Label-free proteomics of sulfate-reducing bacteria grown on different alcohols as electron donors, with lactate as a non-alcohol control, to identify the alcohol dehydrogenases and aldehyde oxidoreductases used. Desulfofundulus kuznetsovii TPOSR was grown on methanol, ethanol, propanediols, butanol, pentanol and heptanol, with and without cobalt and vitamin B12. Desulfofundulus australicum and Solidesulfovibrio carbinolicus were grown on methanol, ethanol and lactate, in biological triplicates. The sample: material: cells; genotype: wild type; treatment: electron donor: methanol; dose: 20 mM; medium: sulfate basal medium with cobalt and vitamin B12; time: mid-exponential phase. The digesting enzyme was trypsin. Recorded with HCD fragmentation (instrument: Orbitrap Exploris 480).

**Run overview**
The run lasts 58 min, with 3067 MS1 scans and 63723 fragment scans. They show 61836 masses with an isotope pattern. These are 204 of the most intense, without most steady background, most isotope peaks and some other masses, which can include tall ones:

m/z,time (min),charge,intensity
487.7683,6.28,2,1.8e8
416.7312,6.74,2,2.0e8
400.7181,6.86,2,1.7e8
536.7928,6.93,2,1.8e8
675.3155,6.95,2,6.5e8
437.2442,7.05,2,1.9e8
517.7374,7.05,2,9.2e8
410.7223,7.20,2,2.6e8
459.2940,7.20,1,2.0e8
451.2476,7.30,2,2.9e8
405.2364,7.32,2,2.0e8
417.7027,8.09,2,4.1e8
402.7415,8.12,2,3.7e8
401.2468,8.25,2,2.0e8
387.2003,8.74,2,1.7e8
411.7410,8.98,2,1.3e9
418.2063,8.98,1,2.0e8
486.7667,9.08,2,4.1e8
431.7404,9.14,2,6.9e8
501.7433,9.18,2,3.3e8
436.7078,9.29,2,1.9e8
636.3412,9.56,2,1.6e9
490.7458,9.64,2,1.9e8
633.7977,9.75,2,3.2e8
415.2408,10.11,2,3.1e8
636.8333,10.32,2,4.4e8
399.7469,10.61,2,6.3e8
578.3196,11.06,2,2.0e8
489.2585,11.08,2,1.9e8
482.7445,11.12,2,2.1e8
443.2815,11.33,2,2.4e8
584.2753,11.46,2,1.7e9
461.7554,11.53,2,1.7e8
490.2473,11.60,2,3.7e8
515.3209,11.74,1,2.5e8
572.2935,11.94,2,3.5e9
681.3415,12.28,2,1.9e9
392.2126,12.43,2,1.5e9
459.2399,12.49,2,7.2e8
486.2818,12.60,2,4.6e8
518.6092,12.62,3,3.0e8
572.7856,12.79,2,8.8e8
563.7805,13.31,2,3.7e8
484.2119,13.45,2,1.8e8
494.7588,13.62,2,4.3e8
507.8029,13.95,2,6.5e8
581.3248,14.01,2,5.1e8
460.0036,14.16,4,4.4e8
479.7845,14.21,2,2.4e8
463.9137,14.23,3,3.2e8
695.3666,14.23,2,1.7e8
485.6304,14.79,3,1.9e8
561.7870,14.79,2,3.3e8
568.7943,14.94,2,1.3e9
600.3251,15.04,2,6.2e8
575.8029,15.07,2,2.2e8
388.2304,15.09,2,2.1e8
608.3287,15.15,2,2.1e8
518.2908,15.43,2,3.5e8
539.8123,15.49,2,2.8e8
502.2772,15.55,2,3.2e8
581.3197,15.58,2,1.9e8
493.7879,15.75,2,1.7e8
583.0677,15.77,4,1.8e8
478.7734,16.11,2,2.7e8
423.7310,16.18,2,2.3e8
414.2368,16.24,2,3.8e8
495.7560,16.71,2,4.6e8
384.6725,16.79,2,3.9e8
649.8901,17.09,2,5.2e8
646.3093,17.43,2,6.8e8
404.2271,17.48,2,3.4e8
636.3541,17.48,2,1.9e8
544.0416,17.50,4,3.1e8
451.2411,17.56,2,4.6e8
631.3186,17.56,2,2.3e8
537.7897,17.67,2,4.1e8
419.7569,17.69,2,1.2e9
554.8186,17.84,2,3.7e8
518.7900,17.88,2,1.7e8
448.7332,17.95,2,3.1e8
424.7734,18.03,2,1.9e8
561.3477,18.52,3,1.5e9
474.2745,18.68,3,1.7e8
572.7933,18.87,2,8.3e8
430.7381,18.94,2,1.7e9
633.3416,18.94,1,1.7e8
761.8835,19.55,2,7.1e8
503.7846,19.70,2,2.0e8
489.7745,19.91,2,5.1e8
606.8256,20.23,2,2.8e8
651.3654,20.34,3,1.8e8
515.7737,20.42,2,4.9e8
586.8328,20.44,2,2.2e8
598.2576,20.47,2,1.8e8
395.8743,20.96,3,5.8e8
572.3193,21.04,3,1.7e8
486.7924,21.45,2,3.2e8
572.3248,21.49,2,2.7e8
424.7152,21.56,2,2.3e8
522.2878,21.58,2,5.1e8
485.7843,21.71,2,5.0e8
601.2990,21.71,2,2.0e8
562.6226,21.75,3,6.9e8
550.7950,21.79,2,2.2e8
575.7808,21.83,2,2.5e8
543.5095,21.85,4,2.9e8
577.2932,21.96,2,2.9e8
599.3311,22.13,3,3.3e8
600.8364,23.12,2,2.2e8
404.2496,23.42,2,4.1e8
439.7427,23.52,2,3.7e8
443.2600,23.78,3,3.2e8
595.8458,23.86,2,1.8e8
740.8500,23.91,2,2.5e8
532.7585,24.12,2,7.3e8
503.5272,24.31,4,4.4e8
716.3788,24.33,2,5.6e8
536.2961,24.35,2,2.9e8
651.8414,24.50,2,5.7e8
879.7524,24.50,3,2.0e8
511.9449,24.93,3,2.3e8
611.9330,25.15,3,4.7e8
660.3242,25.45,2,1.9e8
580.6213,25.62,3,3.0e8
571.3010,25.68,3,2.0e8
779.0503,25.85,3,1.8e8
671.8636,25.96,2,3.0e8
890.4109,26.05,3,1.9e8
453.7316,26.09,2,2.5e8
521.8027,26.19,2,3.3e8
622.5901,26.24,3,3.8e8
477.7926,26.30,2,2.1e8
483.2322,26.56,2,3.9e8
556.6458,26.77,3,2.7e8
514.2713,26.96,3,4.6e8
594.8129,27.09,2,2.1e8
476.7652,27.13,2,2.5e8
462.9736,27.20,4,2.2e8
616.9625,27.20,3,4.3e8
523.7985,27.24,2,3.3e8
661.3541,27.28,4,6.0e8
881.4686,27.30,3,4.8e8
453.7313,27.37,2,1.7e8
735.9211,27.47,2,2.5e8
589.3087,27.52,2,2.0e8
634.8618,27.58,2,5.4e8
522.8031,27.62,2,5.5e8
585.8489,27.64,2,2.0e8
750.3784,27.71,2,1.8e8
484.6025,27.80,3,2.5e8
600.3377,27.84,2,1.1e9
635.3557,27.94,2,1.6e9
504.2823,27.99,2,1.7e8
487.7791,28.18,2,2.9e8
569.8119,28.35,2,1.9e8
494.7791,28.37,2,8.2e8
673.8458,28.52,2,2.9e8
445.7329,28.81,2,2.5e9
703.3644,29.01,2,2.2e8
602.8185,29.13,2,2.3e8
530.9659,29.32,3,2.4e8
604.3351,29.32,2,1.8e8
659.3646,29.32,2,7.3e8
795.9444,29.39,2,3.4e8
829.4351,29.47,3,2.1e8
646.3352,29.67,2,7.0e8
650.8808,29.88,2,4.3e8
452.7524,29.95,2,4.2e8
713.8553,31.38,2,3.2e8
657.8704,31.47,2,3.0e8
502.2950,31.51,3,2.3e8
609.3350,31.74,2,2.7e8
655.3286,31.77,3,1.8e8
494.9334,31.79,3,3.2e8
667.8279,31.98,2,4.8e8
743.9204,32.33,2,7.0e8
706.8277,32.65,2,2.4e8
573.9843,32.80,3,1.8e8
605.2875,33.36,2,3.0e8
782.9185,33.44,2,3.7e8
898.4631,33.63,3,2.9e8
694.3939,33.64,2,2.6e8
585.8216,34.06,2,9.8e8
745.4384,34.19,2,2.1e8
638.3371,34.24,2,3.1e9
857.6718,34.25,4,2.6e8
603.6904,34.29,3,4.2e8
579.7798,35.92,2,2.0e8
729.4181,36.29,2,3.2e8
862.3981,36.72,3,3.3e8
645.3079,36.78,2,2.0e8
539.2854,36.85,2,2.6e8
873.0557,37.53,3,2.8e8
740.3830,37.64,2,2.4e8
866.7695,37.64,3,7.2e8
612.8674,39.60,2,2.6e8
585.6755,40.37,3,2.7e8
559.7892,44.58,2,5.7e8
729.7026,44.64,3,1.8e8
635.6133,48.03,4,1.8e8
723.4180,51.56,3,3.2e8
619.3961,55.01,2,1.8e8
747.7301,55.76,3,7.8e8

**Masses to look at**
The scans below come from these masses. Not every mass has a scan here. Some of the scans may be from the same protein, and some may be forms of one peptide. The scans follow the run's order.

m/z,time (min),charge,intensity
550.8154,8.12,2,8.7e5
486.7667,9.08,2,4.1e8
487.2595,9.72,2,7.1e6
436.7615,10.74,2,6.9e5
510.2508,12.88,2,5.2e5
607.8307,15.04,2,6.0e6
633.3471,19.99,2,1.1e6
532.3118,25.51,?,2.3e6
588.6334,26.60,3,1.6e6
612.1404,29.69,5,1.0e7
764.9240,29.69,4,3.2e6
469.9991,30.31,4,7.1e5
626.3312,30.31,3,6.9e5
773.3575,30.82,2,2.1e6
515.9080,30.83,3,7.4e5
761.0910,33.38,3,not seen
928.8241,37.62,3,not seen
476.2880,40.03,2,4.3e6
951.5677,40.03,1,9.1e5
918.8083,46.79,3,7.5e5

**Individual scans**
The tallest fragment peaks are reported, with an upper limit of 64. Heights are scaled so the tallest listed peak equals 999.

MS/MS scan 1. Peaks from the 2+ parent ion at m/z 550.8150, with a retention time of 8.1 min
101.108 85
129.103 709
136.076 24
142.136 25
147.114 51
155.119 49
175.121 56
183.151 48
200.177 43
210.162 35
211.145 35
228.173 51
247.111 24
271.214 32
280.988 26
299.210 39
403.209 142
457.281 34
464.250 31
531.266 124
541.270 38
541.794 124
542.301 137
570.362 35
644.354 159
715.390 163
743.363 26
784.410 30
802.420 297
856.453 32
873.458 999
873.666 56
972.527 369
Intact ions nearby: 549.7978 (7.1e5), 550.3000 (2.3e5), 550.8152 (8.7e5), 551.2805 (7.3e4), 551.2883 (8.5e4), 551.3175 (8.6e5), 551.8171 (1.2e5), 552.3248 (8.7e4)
Identified fragments: y1 (175.121), y4 (403.209), y5 (531.266), y6 (644.354), y7 (715.390), y8 (802.420), y9 (873.458), y10 (972.527), b2 (228.173), b3 (299.210), b5 (457.281), b6 (570.362), y8-H2O (784.410), b2-H2O (210.162), b2-NH3 (211.145), a1 (101.108), a2 (200.177), a3 (271.214), precursor-NH3(2+) (542.301)
Proposed peptides: {"KVASAIQGGNR": 0.99}

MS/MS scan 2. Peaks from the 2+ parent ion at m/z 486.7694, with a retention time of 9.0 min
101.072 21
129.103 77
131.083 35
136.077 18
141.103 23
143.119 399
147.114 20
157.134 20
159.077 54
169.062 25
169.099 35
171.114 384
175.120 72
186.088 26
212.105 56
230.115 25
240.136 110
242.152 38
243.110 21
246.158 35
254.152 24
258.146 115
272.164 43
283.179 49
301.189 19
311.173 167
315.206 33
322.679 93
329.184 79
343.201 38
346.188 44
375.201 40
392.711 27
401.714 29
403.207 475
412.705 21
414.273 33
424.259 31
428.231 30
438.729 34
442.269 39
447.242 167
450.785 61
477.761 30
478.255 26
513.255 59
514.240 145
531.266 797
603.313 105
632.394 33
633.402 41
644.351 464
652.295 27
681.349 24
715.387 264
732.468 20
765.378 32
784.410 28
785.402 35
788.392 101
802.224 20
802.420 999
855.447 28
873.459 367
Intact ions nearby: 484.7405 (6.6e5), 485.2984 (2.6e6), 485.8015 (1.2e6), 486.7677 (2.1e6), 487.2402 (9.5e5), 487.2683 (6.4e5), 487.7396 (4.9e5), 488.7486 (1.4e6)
Relative to scan 1, the neutral mass is about 128.09 Da lighter. Recurring here: scan 1's y1, y4, y5, y6, y7, y8 and y9. Moved by the same mass: scan 1's b3 to 171.114 (b2 here), b5 to 329.184 (b4 here), b6 to 442.269 (b5 here).
Identified fragments: y1 (175.120), y3 (346.188), y4 (403.207), y5 (531.266), y6 (644.351), y6(2+) (322.679), y7 (715.387), y8 (802.420), y8(2+) (401.714), y9 (873.459), b2 (171.114), b3 (258.146), b4 (329.184), b5 (442.269), y5-NH3 (514.240), y8-H2O (784.410), y8-NH3 (785.402), y8-H2O(2+) (392.711), y9-H2O (855.447), y9-H2O(2+) (428.231), b3-H2O (240.136), b4-H2O (311.173), b5-H2O (424.259), a2 (143.119), a4 (301.189), a5 (414.273), precursor-H2O(2+) (477.761), precursor-NH3(2+) (478.255), int AS-CO (131.083), int AS (159.077), int QG (186.088), int ASA-H2O (212.105), int ASA (230.115), int IQ (242.152), int QGG (243.110), int SAI-H2O (254.152), int SAI (272.164), int ASAI (343.201), imm(Q) (101.072)
Proposed peptides: {"VASAIQGGNR": 0.99}

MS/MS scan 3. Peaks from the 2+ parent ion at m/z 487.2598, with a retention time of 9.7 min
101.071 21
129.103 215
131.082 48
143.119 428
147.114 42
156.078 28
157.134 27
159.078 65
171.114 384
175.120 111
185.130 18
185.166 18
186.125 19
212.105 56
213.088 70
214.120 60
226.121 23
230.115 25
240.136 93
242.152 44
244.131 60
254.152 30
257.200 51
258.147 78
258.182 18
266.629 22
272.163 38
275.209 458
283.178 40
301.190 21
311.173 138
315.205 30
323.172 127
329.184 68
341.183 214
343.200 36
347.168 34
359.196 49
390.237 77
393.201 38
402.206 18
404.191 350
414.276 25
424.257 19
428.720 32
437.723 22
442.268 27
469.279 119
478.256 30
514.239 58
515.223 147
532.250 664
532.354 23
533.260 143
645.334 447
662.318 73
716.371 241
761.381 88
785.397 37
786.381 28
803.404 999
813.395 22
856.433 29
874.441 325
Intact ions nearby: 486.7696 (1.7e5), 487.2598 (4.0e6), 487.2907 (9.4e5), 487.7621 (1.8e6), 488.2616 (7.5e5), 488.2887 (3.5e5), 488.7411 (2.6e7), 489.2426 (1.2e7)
Against scan 2, this peptide measures about 0.98 Da heavier. Shared peaks include scan 2's b2, b3, b4, b5 and y1. Moved by the same mass, divided by the ion's charge: scan 2's y3 to 347.168, y4 to 404.191, y5 to 532.250, y6 to 645.334, y6(2+) to 323.172.
Identified fragments: y1 (175.120), y3 (347.168), y4 (404.191), y5 (532.250), y5(2+) (266.629), y6 (645.334), y6(2+) (323.172), y7 (716.371), y8 (803.404), y8(2+) (402.206), y9 (874.441), y9(2+) (437.723), b2 (171.114), b3 (258.147), b4 (329.184), b5 (442.268), y5-NH3 (515.223), y8-H2O (785.397), y8-NH3 (786.381), y8-H2O(2+) (393.201), y9-H2O (856.433), y9-H2O(2+) (428.720), b3-H2O (240.136), b4-H2O (311.173), b5-H2O (424.257), a2 (143.119), a4 (301.190), a5 (414.276), precursor-H2O(2+) (478.256), int AS-CO (131.082), int AI-CO (157.134), int AS (159.078), int AI (185.130), int ASA-H2O (212.105), int ASA (230.115), int IQ (242.152), int SAI-H2O (254.152), int SAI (272.163), int ASAI (343.200), imm(Q) (101.071)
Proposed peptides: {"VASAIQGGN[+0.9840]R": 0.95}

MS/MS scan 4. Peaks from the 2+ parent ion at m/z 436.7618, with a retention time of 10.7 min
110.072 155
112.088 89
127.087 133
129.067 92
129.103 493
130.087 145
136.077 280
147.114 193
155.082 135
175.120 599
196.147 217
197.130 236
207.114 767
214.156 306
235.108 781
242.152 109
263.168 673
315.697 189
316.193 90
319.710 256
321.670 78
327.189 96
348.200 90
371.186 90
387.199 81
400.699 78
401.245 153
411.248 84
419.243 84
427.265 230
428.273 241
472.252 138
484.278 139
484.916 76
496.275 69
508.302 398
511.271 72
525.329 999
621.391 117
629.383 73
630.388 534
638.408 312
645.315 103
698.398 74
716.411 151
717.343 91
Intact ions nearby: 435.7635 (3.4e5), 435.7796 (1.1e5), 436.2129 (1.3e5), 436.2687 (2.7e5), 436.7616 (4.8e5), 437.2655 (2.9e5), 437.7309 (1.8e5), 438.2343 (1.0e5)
Identified fragments: y1 (175.120), y3 (428.273), y4 (525.329), y4(2+) (263.168), y5 (638.408), y5(2+) (319.710), y6(2+) (401.245), b2 (235.108), b3 (348.200), b6 (698.398), y3-NH3 (411.248), y4-NH3 (508.302), y5-NH3 (621.391), a2 (207.114), imm(R-NH3) (112.088), imm(Y) (136.077)
Proposed peptides: {"AYLPPRR": 0.75}

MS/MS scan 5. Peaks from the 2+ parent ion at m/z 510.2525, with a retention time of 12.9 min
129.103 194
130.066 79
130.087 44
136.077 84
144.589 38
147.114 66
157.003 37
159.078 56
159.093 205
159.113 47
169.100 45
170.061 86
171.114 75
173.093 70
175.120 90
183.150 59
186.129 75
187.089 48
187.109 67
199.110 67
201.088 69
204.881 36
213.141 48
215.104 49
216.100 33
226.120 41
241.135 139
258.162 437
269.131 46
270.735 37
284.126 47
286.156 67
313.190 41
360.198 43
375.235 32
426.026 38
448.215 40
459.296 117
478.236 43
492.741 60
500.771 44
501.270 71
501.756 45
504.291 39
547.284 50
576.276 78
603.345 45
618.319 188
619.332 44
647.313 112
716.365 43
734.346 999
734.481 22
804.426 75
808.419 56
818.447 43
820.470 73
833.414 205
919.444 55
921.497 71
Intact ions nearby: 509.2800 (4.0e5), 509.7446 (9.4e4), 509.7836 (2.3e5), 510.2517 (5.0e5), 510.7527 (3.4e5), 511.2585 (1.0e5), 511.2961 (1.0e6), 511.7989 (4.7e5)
Identified fragments: y1 (175.120), y3 (360.198), y5 (576.276), y6 (647.313), y7 (734.346), y8 (833.414), b2 (286.156), a2 (258.162), int SA (159.078), int VS-CO (159.113), int VS-H2O (169.100), int VS (187.109), imm(W) (159.093)
Proposed peptides: {"WVSASEGQR": 0.99}

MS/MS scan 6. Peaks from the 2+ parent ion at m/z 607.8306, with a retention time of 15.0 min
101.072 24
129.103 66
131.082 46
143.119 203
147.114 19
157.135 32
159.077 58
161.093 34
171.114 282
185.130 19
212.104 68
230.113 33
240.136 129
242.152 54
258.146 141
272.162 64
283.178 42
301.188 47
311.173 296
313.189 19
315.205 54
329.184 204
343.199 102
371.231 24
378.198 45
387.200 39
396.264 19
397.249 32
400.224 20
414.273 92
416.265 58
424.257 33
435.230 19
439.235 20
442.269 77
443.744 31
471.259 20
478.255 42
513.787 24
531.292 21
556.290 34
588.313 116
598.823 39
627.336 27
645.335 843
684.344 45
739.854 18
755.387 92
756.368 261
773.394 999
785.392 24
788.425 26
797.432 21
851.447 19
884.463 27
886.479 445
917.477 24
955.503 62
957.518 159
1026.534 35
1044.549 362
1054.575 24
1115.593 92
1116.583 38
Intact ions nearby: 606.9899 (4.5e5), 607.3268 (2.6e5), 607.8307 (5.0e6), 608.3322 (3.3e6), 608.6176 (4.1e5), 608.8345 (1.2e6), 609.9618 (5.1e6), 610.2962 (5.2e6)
Relative to scan 3, the neutral mass is about 241.14 Da heavier. Shared peaks include that scan's b2, b3, b4 and b5. Moved by the same mass, divided by the ion's charge: that scan's y1 to 416.265 (y4 here), y3 to 588.313 (y6 here), y4 to 645.335 (y7 here), y5 to 773.394 (y8 here), y5(2+) to 387.200 (y8(2+) here).
Identified fragments: y2 (161.093), y4 (416.265), y5 (531.292), y6 (588.313), y7 (645.335), y8 (773.394), y8(2+) (387.200), y9 (886.479), y9(2+) (443.744), y10 (957.518), y11 (1044.549), y12 (1115.593), b2 (171.114), b3 (258.146), b4 (329.184), b5 (442.269), b10 (955.503), b10(2+) (478.255), b11 (1054.575), y3-H2O (242.152), y8-NH3 (756.368), y9-NH3(2+) (435.230), y11-H2O (1026.534), b3-H2O (240.136), b4-H2O (311.173), b5-H2O (424.257), a2 (143.119), a4 (301.188), a5 (414.273), precursor-H2O(2+) (598.823), int AS-CO (131.082), int AI-CO (157.135), int AS (159.077), int AI (185.130), int ASA-H2O (212.104), int ASA (230.113), int SAI (272.162), int AIQ (313.189), int ASAI (343.199), int SAIQ (400.224), imm(Q) (101.072)
Proposed peptides: {"VASAIQGGN[+0.9840]RVAA": 0.99}

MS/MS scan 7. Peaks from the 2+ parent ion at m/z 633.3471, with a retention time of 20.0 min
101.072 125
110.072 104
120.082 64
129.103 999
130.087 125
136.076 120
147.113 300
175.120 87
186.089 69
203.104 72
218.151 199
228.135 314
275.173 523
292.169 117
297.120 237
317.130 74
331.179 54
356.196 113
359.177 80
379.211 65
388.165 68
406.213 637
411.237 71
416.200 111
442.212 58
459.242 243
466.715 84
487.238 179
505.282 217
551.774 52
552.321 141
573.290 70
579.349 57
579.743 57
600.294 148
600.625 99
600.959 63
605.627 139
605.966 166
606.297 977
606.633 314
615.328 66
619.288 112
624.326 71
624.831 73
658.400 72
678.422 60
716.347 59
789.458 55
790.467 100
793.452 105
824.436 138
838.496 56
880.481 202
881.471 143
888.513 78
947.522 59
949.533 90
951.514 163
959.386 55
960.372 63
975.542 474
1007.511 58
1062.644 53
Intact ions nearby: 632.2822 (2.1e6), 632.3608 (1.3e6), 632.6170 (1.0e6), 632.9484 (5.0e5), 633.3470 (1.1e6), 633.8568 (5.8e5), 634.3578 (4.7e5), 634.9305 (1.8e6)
Identified fragments: nothing assigned
Proposed peptides: no peptide assigned

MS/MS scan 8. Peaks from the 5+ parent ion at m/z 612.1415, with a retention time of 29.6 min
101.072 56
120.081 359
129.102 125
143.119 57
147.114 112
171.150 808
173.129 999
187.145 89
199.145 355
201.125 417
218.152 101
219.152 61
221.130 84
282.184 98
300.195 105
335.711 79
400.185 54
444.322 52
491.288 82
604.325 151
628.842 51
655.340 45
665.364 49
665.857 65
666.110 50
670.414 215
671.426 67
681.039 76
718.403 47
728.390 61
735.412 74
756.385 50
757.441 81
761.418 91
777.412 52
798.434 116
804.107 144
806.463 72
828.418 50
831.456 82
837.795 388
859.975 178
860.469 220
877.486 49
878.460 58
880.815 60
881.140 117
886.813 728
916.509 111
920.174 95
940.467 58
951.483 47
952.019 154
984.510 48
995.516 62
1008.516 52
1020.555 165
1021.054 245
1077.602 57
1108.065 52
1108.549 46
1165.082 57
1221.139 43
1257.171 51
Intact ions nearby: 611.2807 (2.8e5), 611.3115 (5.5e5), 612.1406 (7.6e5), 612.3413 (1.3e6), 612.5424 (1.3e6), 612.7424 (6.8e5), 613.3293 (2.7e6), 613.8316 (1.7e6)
Identified fragments: y1 (147.114), y2 (218.152), y4 (444.322), y6 (670.414), y6(2+) (335.711), y7 (757.441), y15(2+) (831.456), y16(2+) (859.975), y17(2+) (916.509), y18(2+) (952.019), y19(2+) (1020.555), y20(3+) (718.403), y22(3+) (804.107), y23(3+) (837.795), y24(3+) (886.813), b2 (199.145), b3 (300.195), y1-H2O (129.102), y2-NH3 (201.125), b3-H2O (282.184), b11-H2O(2+) (604.325), a2 (171.150), imm(Q) (101.072), imm(F) (120.081), y19(2+) isotope (1021.054)
Proposed peptides: {"VVTVFTEQIHALGPATRHENVSPELLAK": 0.99}

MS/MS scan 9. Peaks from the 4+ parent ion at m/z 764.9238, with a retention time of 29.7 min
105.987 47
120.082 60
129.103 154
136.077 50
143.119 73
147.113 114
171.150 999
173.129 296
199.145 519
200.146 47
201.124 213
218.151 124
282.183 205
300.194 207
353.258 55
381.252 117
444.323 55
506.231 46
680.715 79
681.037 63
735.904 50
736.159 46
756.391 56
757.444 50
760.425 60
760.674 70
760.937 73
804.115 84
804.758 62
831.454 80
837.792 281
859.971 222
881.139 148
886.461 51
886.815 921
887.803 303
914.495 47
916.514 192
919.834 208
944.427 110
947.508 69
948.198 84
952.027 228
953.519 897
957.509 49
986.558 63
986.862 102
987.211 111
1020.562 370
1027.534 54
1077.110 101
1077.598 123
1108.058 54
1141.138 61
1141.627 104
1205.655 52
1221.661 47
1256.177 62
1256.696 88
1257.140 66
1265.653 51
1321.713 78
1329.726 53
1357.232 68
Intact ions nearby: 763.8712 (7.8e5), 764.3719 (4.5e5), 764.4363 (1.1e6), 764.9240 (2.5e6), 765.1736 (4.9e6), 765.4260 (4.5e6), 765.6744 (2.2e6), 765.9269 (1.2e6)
The same neutral mass as scan 8, at another charge and at about the same time. Shared peaks include scan 8's y15(2+), y16(2+), y17(2+), y18(2+), y19(2+), y22(3+), y23(3+) and y24(3+).
Identified fragments: y1 (147.113), y2 (218.151), y4 (444.323), y7 (757.444), y15(2+) (831.454), y16(2+) (859.971), y17(2+) (916.514), y18(2+) (952.027), y19(2+) (1020.562), y19(3+) (680.715), y20(2+) (1077.110), y21(2+) (1141.138), y22(2+) (1205.655), y22(3+) (804.115), y23(2+) (1256.177), y23(3+) (837.792), y24(2+) (1329.726), y24(3+) (886.815), y25(3+) (919.834), y26(3+) (953.519), y27(3+) (986.558), b2 (199.145), b3 (300.194), y1-H2O (129.103), y2-NH3 (201.124), b3-H2O (282.183), b4-H2O (381.252), b8-H2O (886.461), b12-NH3 (1321.713), b21-H2O(2+) (1141.627), a2 (171.150), precursor-H2O(4+) (760.425), precursor-NH3(4+) (760.674), int FTEQ (506.231), imm(F) (120.082), b2 isotope (200.146)
Proposed peptides: {"VVTVFTEQIHALGPATRHENVSPELLAK": 0.99}

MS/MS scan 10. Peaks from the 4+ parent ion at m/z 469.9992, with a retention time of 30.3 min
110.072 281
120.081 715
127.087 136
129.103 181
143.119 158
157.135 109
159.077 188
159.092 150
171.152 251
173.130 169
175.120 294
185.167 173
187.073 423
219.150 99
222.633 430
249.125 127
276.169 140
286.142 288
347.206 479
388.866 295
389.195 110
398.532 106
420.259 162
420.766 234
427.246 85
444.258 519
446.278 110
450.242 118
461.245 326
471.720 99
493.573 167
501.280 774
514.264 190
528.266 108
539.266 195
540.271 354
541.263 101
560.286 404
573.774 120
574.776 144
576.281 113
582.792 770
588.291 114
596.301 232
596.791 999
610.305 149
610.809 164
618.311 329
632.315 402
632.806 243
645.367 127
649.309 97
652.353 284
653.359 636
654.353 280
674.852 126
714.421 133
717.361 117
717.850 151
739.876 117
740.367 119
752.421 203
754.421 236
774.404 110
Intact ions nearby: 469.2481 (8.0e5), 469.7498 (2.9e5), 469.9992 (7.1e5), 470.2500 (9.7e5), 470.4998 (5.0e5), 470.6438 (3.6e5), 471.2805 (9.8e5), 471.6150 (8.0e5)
Against scan 9, the neutral mass is about 1179.70 Da lighter. Shifted by that mass, divided by the ion's charge: that scan's y24(2+) to 739.876 (y13(2+) here), y24(3+) to 493.573 (y13(3+) here), y26(3+) to 560.286 (y15(3+) here).
Identified fragments: y1 (175.120), y2 (276.169), y3 (347.206), y4 (444.258), y4(2+) (222.633), y5 (501.280), y13(2+) (739.876), y13(3+) (493.573), y15(3+) (560.286), b10(2+) (596.791), b11(2+) (632.315), b13(2+) (717.361), b10-NH3(2+) (588.291), a2 (171.152), imm(H) (110.072), imm(F) (120.081)
Proposed peptides: {"VVTVFTEQIHALGPATR and a potassium ion in place of a proton (+37.956 Da), position not fixed by the fragments": 0.90}

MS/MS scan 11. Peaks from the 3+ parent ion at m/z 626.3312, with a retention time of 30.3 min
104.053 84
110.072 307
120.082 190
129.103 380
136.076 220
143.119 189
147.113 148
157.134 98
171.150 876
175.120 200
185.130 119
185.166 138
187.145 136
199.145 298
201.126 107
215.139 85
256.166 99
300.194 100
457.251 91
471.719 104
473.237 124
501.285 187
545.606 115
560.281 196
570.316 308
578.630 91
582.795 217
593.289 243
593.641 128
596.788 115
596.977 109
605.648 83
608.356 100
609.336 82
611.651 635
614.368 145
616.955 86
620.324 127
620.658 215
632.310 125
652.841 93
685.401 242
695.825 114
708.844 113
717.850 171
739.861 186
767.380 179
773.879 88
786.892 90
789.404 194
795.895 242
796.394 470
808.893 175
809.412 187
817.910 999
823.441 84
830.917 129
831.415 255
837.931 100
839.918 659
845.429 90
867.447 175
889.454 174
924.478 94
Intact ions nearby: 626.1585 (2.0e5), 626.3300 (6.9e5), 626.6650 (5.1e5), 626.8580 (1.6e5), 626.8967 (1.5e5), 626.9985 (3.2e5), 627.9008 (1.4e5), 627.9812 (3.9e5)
Same neutral mass as scan 10, at another charge and at about the same time. Recurring here: scan 10's b10(2+), b11(2+), y1, y5, y13(2+) and y15(3+).
Identified fragments: y1 (175.120), y5 (501.285), y6 (614.368), y7 (685.401), y13(2+) (739.861), y14(2+) (789.404), y15(2+) (839.918), y15(3+) (560.281), y16(2+) (889.454), b2 (199.145), b3 (300.194), b10(2+) (596.788), b11(2+) (632.310), y15-H2O(2+) (830.917), y15-NH3(2+) (831.415), b13-NH3(2+) (708.844), a2 (171.150), precursor-H2O(3+) (620.324), precursor-NH3(3+) (620.658), imm(H) (110.072), imm(F) (120.082)
Proposed peptides: {"VVTVFTEQIHALGPATR and a potassium ion in place of a proton (+37.956 Da), position not fixed by the fragments": 0.90}

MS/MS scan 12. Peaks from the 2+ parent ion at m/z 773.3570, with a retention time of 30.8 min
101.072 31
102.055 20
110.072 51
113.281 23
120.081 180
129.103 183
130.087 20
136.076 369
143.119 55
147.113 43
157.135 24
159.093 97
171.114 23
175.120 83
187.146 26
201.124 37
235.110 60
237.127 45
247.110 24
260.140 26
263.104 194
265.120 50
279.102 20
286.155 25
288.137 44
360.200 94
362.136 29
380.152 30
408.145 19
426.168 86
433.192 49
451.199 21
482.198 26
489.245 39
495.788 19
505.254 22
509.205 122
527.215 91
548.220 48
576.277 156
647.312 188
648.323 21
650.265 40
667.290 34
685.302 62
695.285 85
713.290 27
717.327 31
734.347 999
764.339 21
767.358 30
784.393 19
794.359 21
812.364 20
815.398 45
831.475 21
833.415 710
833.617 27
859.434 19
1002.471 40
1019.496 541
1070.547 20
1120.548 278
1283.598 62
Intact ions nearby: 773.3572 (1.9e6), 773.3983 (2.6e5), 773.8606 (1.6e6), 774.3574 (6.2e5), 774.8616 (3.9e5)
Relative to scan 5, this peptide measures about 526.21 Da heavier. Recurring here: that scan's y1, y3, y5, y6, y7 and y8. Moved by the same mass: that scan's b2 to 812.364 (b6 here).
Identified fragments: y1 (175.120), y3 (360.200), y4 (489.245), y5 (576.277), y6 (647.312), y7 (734.347), y8 (833.415), y9 (1019.496), y10 (1120.548), y11 (1283.598), b2 (263.104), b3 (426.168), b4 (527.215), b5 (713.290), b6 (812.364), y2-NH3 (286.155), y7-NH3 (717.327), y8-H2O (815.398), y9-NH3 (1002.471), b4-H2O (509.205), b5-H2O (695.285), b6-H2O (794.359), a2 (235.110), a5 (685.302), int YT-CO (237.127), int YT-H2O (247.110), int TW-CO (260.140), int YT (265.120), int DY (279.102), int TW (288.137), int YTW-H2O (433.192), int YTW (451.199), imm(Q) (101.072), imm(E) (102.055), imm(F) (120.081), imm(Y) (136.076), imm(W) (159.093)
Proposed peptides: {"FDYTWVSASEGQR": 0.99}

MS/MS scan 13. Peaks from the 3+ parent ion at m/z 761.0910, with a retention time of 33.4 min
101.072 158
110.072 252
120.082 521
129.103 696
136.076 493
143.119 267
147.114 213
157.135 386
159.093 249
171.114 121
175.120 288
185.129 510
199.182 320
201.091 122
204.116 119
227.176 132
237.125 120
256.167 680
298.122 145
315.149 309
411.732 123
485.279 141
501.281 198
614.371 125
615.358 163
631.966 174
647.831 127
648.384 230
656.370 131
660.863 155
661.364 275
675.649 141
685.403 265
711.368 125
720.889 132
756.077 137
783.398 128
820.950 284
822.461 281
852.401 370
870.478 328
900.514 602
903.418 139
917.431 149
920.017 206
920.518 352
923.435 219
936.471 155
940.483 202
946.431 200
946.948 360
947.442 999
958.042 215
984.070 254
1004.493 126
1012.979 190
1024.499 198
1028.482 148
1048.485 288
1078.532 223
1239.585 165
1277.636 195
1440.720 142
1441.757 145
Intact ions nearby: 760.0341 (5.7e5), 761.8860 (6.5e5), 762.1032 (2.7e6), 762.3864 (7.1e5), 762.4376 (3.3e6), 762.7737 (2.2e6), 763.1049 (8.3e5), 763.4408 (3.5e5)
Compared with scan 11, this peptide measures about 404.28 Da heavier. Shared peaks include that scan's y1, y5, y6 and y7.
Identified fragments: y1 (175.120), y5 (501.281), y6 (614.371), y7 (685.403), y8 (822.461), y8(2+) (411.732), y13(2+) (720.889), y15(2+) (820.950), y16(2+) (870.478), y17(2+) (920.017), y18(2+) (984.070), b2 (315.149), b2-NH3 (298.122), imm(Q) (101.072), imm(H) (110.072), imm(F) (120.082), imm(W) (159.093), y17(2+) isotope (920.518)
Proposed peptides: {"WQKVVTVFTEQIHALGPATR": 0.99}

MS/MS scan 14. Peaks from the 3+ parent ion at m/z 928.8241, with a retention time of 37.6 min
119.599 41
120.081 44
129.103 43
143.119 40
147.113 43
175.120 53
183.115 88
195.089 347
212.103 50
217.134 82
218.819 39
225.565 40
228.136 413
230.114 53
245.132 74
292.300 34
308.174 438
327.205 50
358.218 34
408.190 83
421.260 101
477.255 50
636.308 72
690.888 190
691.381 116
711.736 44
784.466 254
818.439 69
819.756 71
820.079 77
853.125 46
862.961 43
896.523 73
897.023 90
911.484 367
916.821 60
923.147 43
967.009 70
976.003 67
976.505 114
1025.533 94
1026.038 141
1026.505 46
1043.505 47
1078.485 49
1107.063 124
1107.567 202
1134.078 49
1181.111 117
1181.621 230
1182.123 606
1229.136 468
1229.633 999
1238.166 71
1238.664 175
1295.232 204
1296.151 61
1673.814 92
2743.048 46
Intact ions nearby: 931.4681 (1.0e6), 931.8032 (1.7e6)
Identified fragments: y1 (175.120), y8 (784.466), y13(2+) (690.888), y17(2+) (862.961), y18(2+) (911.484), y19(2+) (976.003), y20(2+) (1025.533), y21(2+) (1107.063), y23(2+) (1229.136), b3 (228.136), b4 (327.205), int GTA-H2O (212.103), int GTA (230.114), int PFYVE (636.308), imm(F) (120.081), y19(2+) isotope (976.505), y20(2+) isotope (1026.038), y21(2+) isotope (1107.567), y23(2+) isotope (1229.633)
Proposed peptides: {"GAVVPFYVEPGTADPDRLDPAALSAVR at M+1": 0.90}

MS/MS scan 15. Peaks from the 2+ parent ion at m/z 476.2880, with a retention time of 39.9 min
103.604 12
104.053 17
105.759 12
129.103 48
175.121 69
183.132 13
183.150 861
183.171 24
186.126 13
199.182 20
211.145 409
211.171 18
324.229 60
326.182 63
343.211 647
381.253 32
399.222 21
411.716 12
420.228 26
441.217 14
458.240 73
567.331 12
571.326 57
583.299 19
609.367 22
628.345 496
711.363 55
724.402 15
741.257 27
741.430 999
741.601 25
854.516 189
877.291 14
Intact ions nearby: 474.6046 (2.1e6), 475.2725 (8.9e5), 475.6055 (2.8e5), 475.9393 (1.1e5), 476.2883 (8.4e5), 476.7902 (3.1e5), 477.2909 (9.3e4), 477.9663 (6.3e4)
Identified fragments: y1 (175.121), y3 (343.211), y4 (458.240), y5 (571.326), y6 (628.345), y7 (741.430), y8 (854.516), b2 (211.145), b3 (324.229), b4 (381.253), b6 (609.367), y3-NH3 (326.182), y4-NH3 (441.217), y7-NH3 (724.402), a2 (183.150)
Proposed peptides: {"PILGIDPAR": 0.99}

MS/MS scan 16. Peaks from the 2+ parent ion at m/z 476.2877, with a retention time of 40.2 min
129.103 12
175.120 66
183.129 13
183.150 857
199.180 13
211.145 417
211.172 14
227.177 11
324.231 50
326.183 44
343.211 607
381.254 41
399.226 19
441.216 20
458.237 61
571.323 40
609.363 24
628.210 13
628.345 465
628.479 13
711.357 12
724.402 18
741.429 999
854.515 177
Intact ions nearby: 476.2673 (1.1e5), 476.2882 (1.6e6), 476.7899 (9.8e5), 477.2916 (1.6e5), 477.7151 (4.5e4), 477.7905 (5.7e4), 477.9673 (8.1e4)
The same precursor as scan 15 and at about the same time. The peaks in common include that scan's b6, y1, y3, y4, y5, y6, y7 and y8.
Identified fragments: y1 (175.120), y3 (343.211), y4 (458.237), y5 (571.323), y6 (628.345), y7 (741.429), y8 (854.515), b2 (211.145), b3 (324.231), b4 (381.254), b6 (609.363), y3-NH3 (326.183), y4-NH3 (441.216), y7-NH3 (724.402), a2 (183.150), int IL-CO (199.180), int IL (227.177), int LGID (399.226)
Proposed peptides: {"PILGIDPAR": 0.99}

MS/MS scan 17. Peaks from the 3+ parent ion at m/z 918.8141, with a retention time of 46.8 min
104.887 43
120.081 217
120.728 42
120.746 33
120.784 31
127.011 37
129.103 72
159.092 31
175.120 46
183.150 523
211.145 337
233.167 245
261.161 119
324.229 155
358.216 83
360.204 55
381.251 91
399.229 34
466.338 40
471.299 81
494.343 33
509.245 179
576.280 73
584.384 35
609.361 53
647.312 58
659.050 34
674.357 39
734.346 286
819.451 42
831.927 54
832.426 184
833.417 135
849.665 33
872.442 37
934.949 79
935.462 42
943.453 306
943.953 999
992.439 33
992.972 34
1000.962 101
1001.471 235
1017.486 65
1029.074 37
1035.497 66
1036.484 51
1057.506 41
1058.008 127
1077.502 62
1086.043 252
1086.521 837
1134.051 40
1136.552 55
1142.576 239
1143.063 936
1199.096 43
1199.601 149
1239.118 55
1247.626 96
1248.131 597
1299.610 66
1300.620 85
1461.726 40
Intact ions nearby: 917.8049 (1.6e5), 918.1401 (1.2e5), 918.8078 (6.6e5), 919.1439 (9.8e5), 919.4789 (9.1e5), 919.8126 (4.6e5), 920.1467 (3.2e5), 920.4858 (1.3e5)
Against scan 12, the neutral mass is about 1208.72 Da heavier. Recurring here: scan 12's y1, y3, y5, y6, y7 and y8.
Identified fragments: y1 (175.120), y3 (360.204), y5 (576.280), y6 (647.312), y7 (734.346), y8 (833.417), y9 (1035.497), y10 (1136.552), y11 (1299.610), y16(2+) (943.453), y17(2+) (1000.962), y18(2+) (1057.506), y20(2+) (1142.576), y21(2+) (1199.096), y22(2+) (1247.626), b2 (261.161), b3 (358.216), b4 (471.299), b5 (584.384), y9-H2O (1017.486), y9-H2O(2+) (509.245), y16-NH3(2+) (934.949), y17-NH3(2+) (992.439), y19-NH3(2+) (1077.502), y20-NH3(2+) (1134.051), y22-NH3(2+) (1239.118), a2 (233.167), int LPI (324.229), int PILG (381.251), int LGID (399.229), int PILGID (609.361), imm(F) (120.081), imm(W) (159.092), y17(2+) isotope (1001.471), y11 isotope (1300.620)
Proposed peptides: {"FLPILGIDPARFDYTW[+15.9949]VSASEGQR": 0.90}

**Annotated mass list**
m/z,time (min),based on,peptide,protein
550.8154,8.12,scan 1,KVASAIQGGNR,Hydrogenase iron-sulfur subunit (A0A4P6HF81)
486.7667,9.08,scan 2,VASAIQGGNR,Hydrogenase iron-sulfur subunit (A0A4P6HF81)
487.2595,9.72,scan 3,VASAIQGGN[+0.9840]R,Hydrogenase iron-sulfur subunit (A0A4P6HF81)
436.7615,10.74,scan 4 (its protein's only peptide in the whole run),AYLPPRR (uncertain),"Chemotaxis protein MotA (A0A4P6HLV6), if the peptide is right (rests on one peptide)"
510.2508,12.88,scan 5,WVSASEGQR,Hydrogenase iron-sulfur subunit (A0A4P6HF81)
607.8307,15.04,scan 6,VASAIQGGN[+0.9840]RVAA,Hydrogenase iron-sulfur subunit (A0A4P6HF81)
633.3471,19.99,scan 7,unknown,-
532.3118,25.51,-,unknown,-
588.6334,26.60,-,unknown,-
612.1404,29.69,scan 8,VVTVFTEQIHALGPATRHENVSPELLAK,Hydrogenase iron-sulfur subunit (A0A4P6HF81)
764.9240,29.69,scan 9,VVTVFTEQIHALGPATRHENVSPELLAK,Hydrogenase iron-sulfur subunit (A0A4P6HF81)
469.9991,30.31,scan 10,VVTVFTEQIHALGPATR with a potassium ion in place of a proton (+37.956 Da); the site is not settled,Hydrogenase iron-sulfur subunit (A0A4P6HF81)
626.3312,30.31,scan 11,VVTVFTEQIHALGPATR with a potassium ion in place of a proton (+37.956 Da) (unlocalised),Hydrogenase iron-sulfur subunit (A0A4P6HF81)
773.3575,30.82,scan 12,FDYTWVSASEGQR,Hydrogenase iron-sulfur subunit (A0A4P6HF81)
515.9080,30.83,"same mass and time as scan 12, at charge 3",FDYTWVSASEGQR,Hydrogenase iron-sulfur subunit (A0A4P6HF81)
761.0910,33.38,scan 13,WQKVVTVFTEQIHALGPATR,Hydrogenase iron-sulfur subunit (A0A4P6HF81)
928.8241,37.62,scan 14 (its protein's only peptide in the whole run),GAVVPFYVEPGTADPDRLDPAALSAVR at M+1,Glycosyl transferase (A0A4P6HPK1) (rests on one peptide)
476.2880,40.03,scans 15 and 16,PILGIDPAR,Hydrogenase iron-sulfur subunit (A0A4P6HF81)
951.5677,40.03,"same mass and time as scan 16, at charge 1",PILGIDPAR,Hydrogenase iron-sulfur subunit (A0A4P6HF81)
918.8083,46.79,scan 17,FLPILGIDPARFDYTW[+15.9949]VSASEGQR,Hydrogenase iron-sulfur subunit (A0A4P6HF81)

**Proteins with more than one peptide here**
- Scans 1, 2, 3, 5, 6, 8, 9, 10, 11, 12, 13, 15, 16 and 17: 10 peptides of Hydrogenase iron-sulfur subunit (C3Y92_00570, A0A4P6HF81, Solidesulfovibrio carbinolicus). These scans cover residues 94-161 of its 161 residues.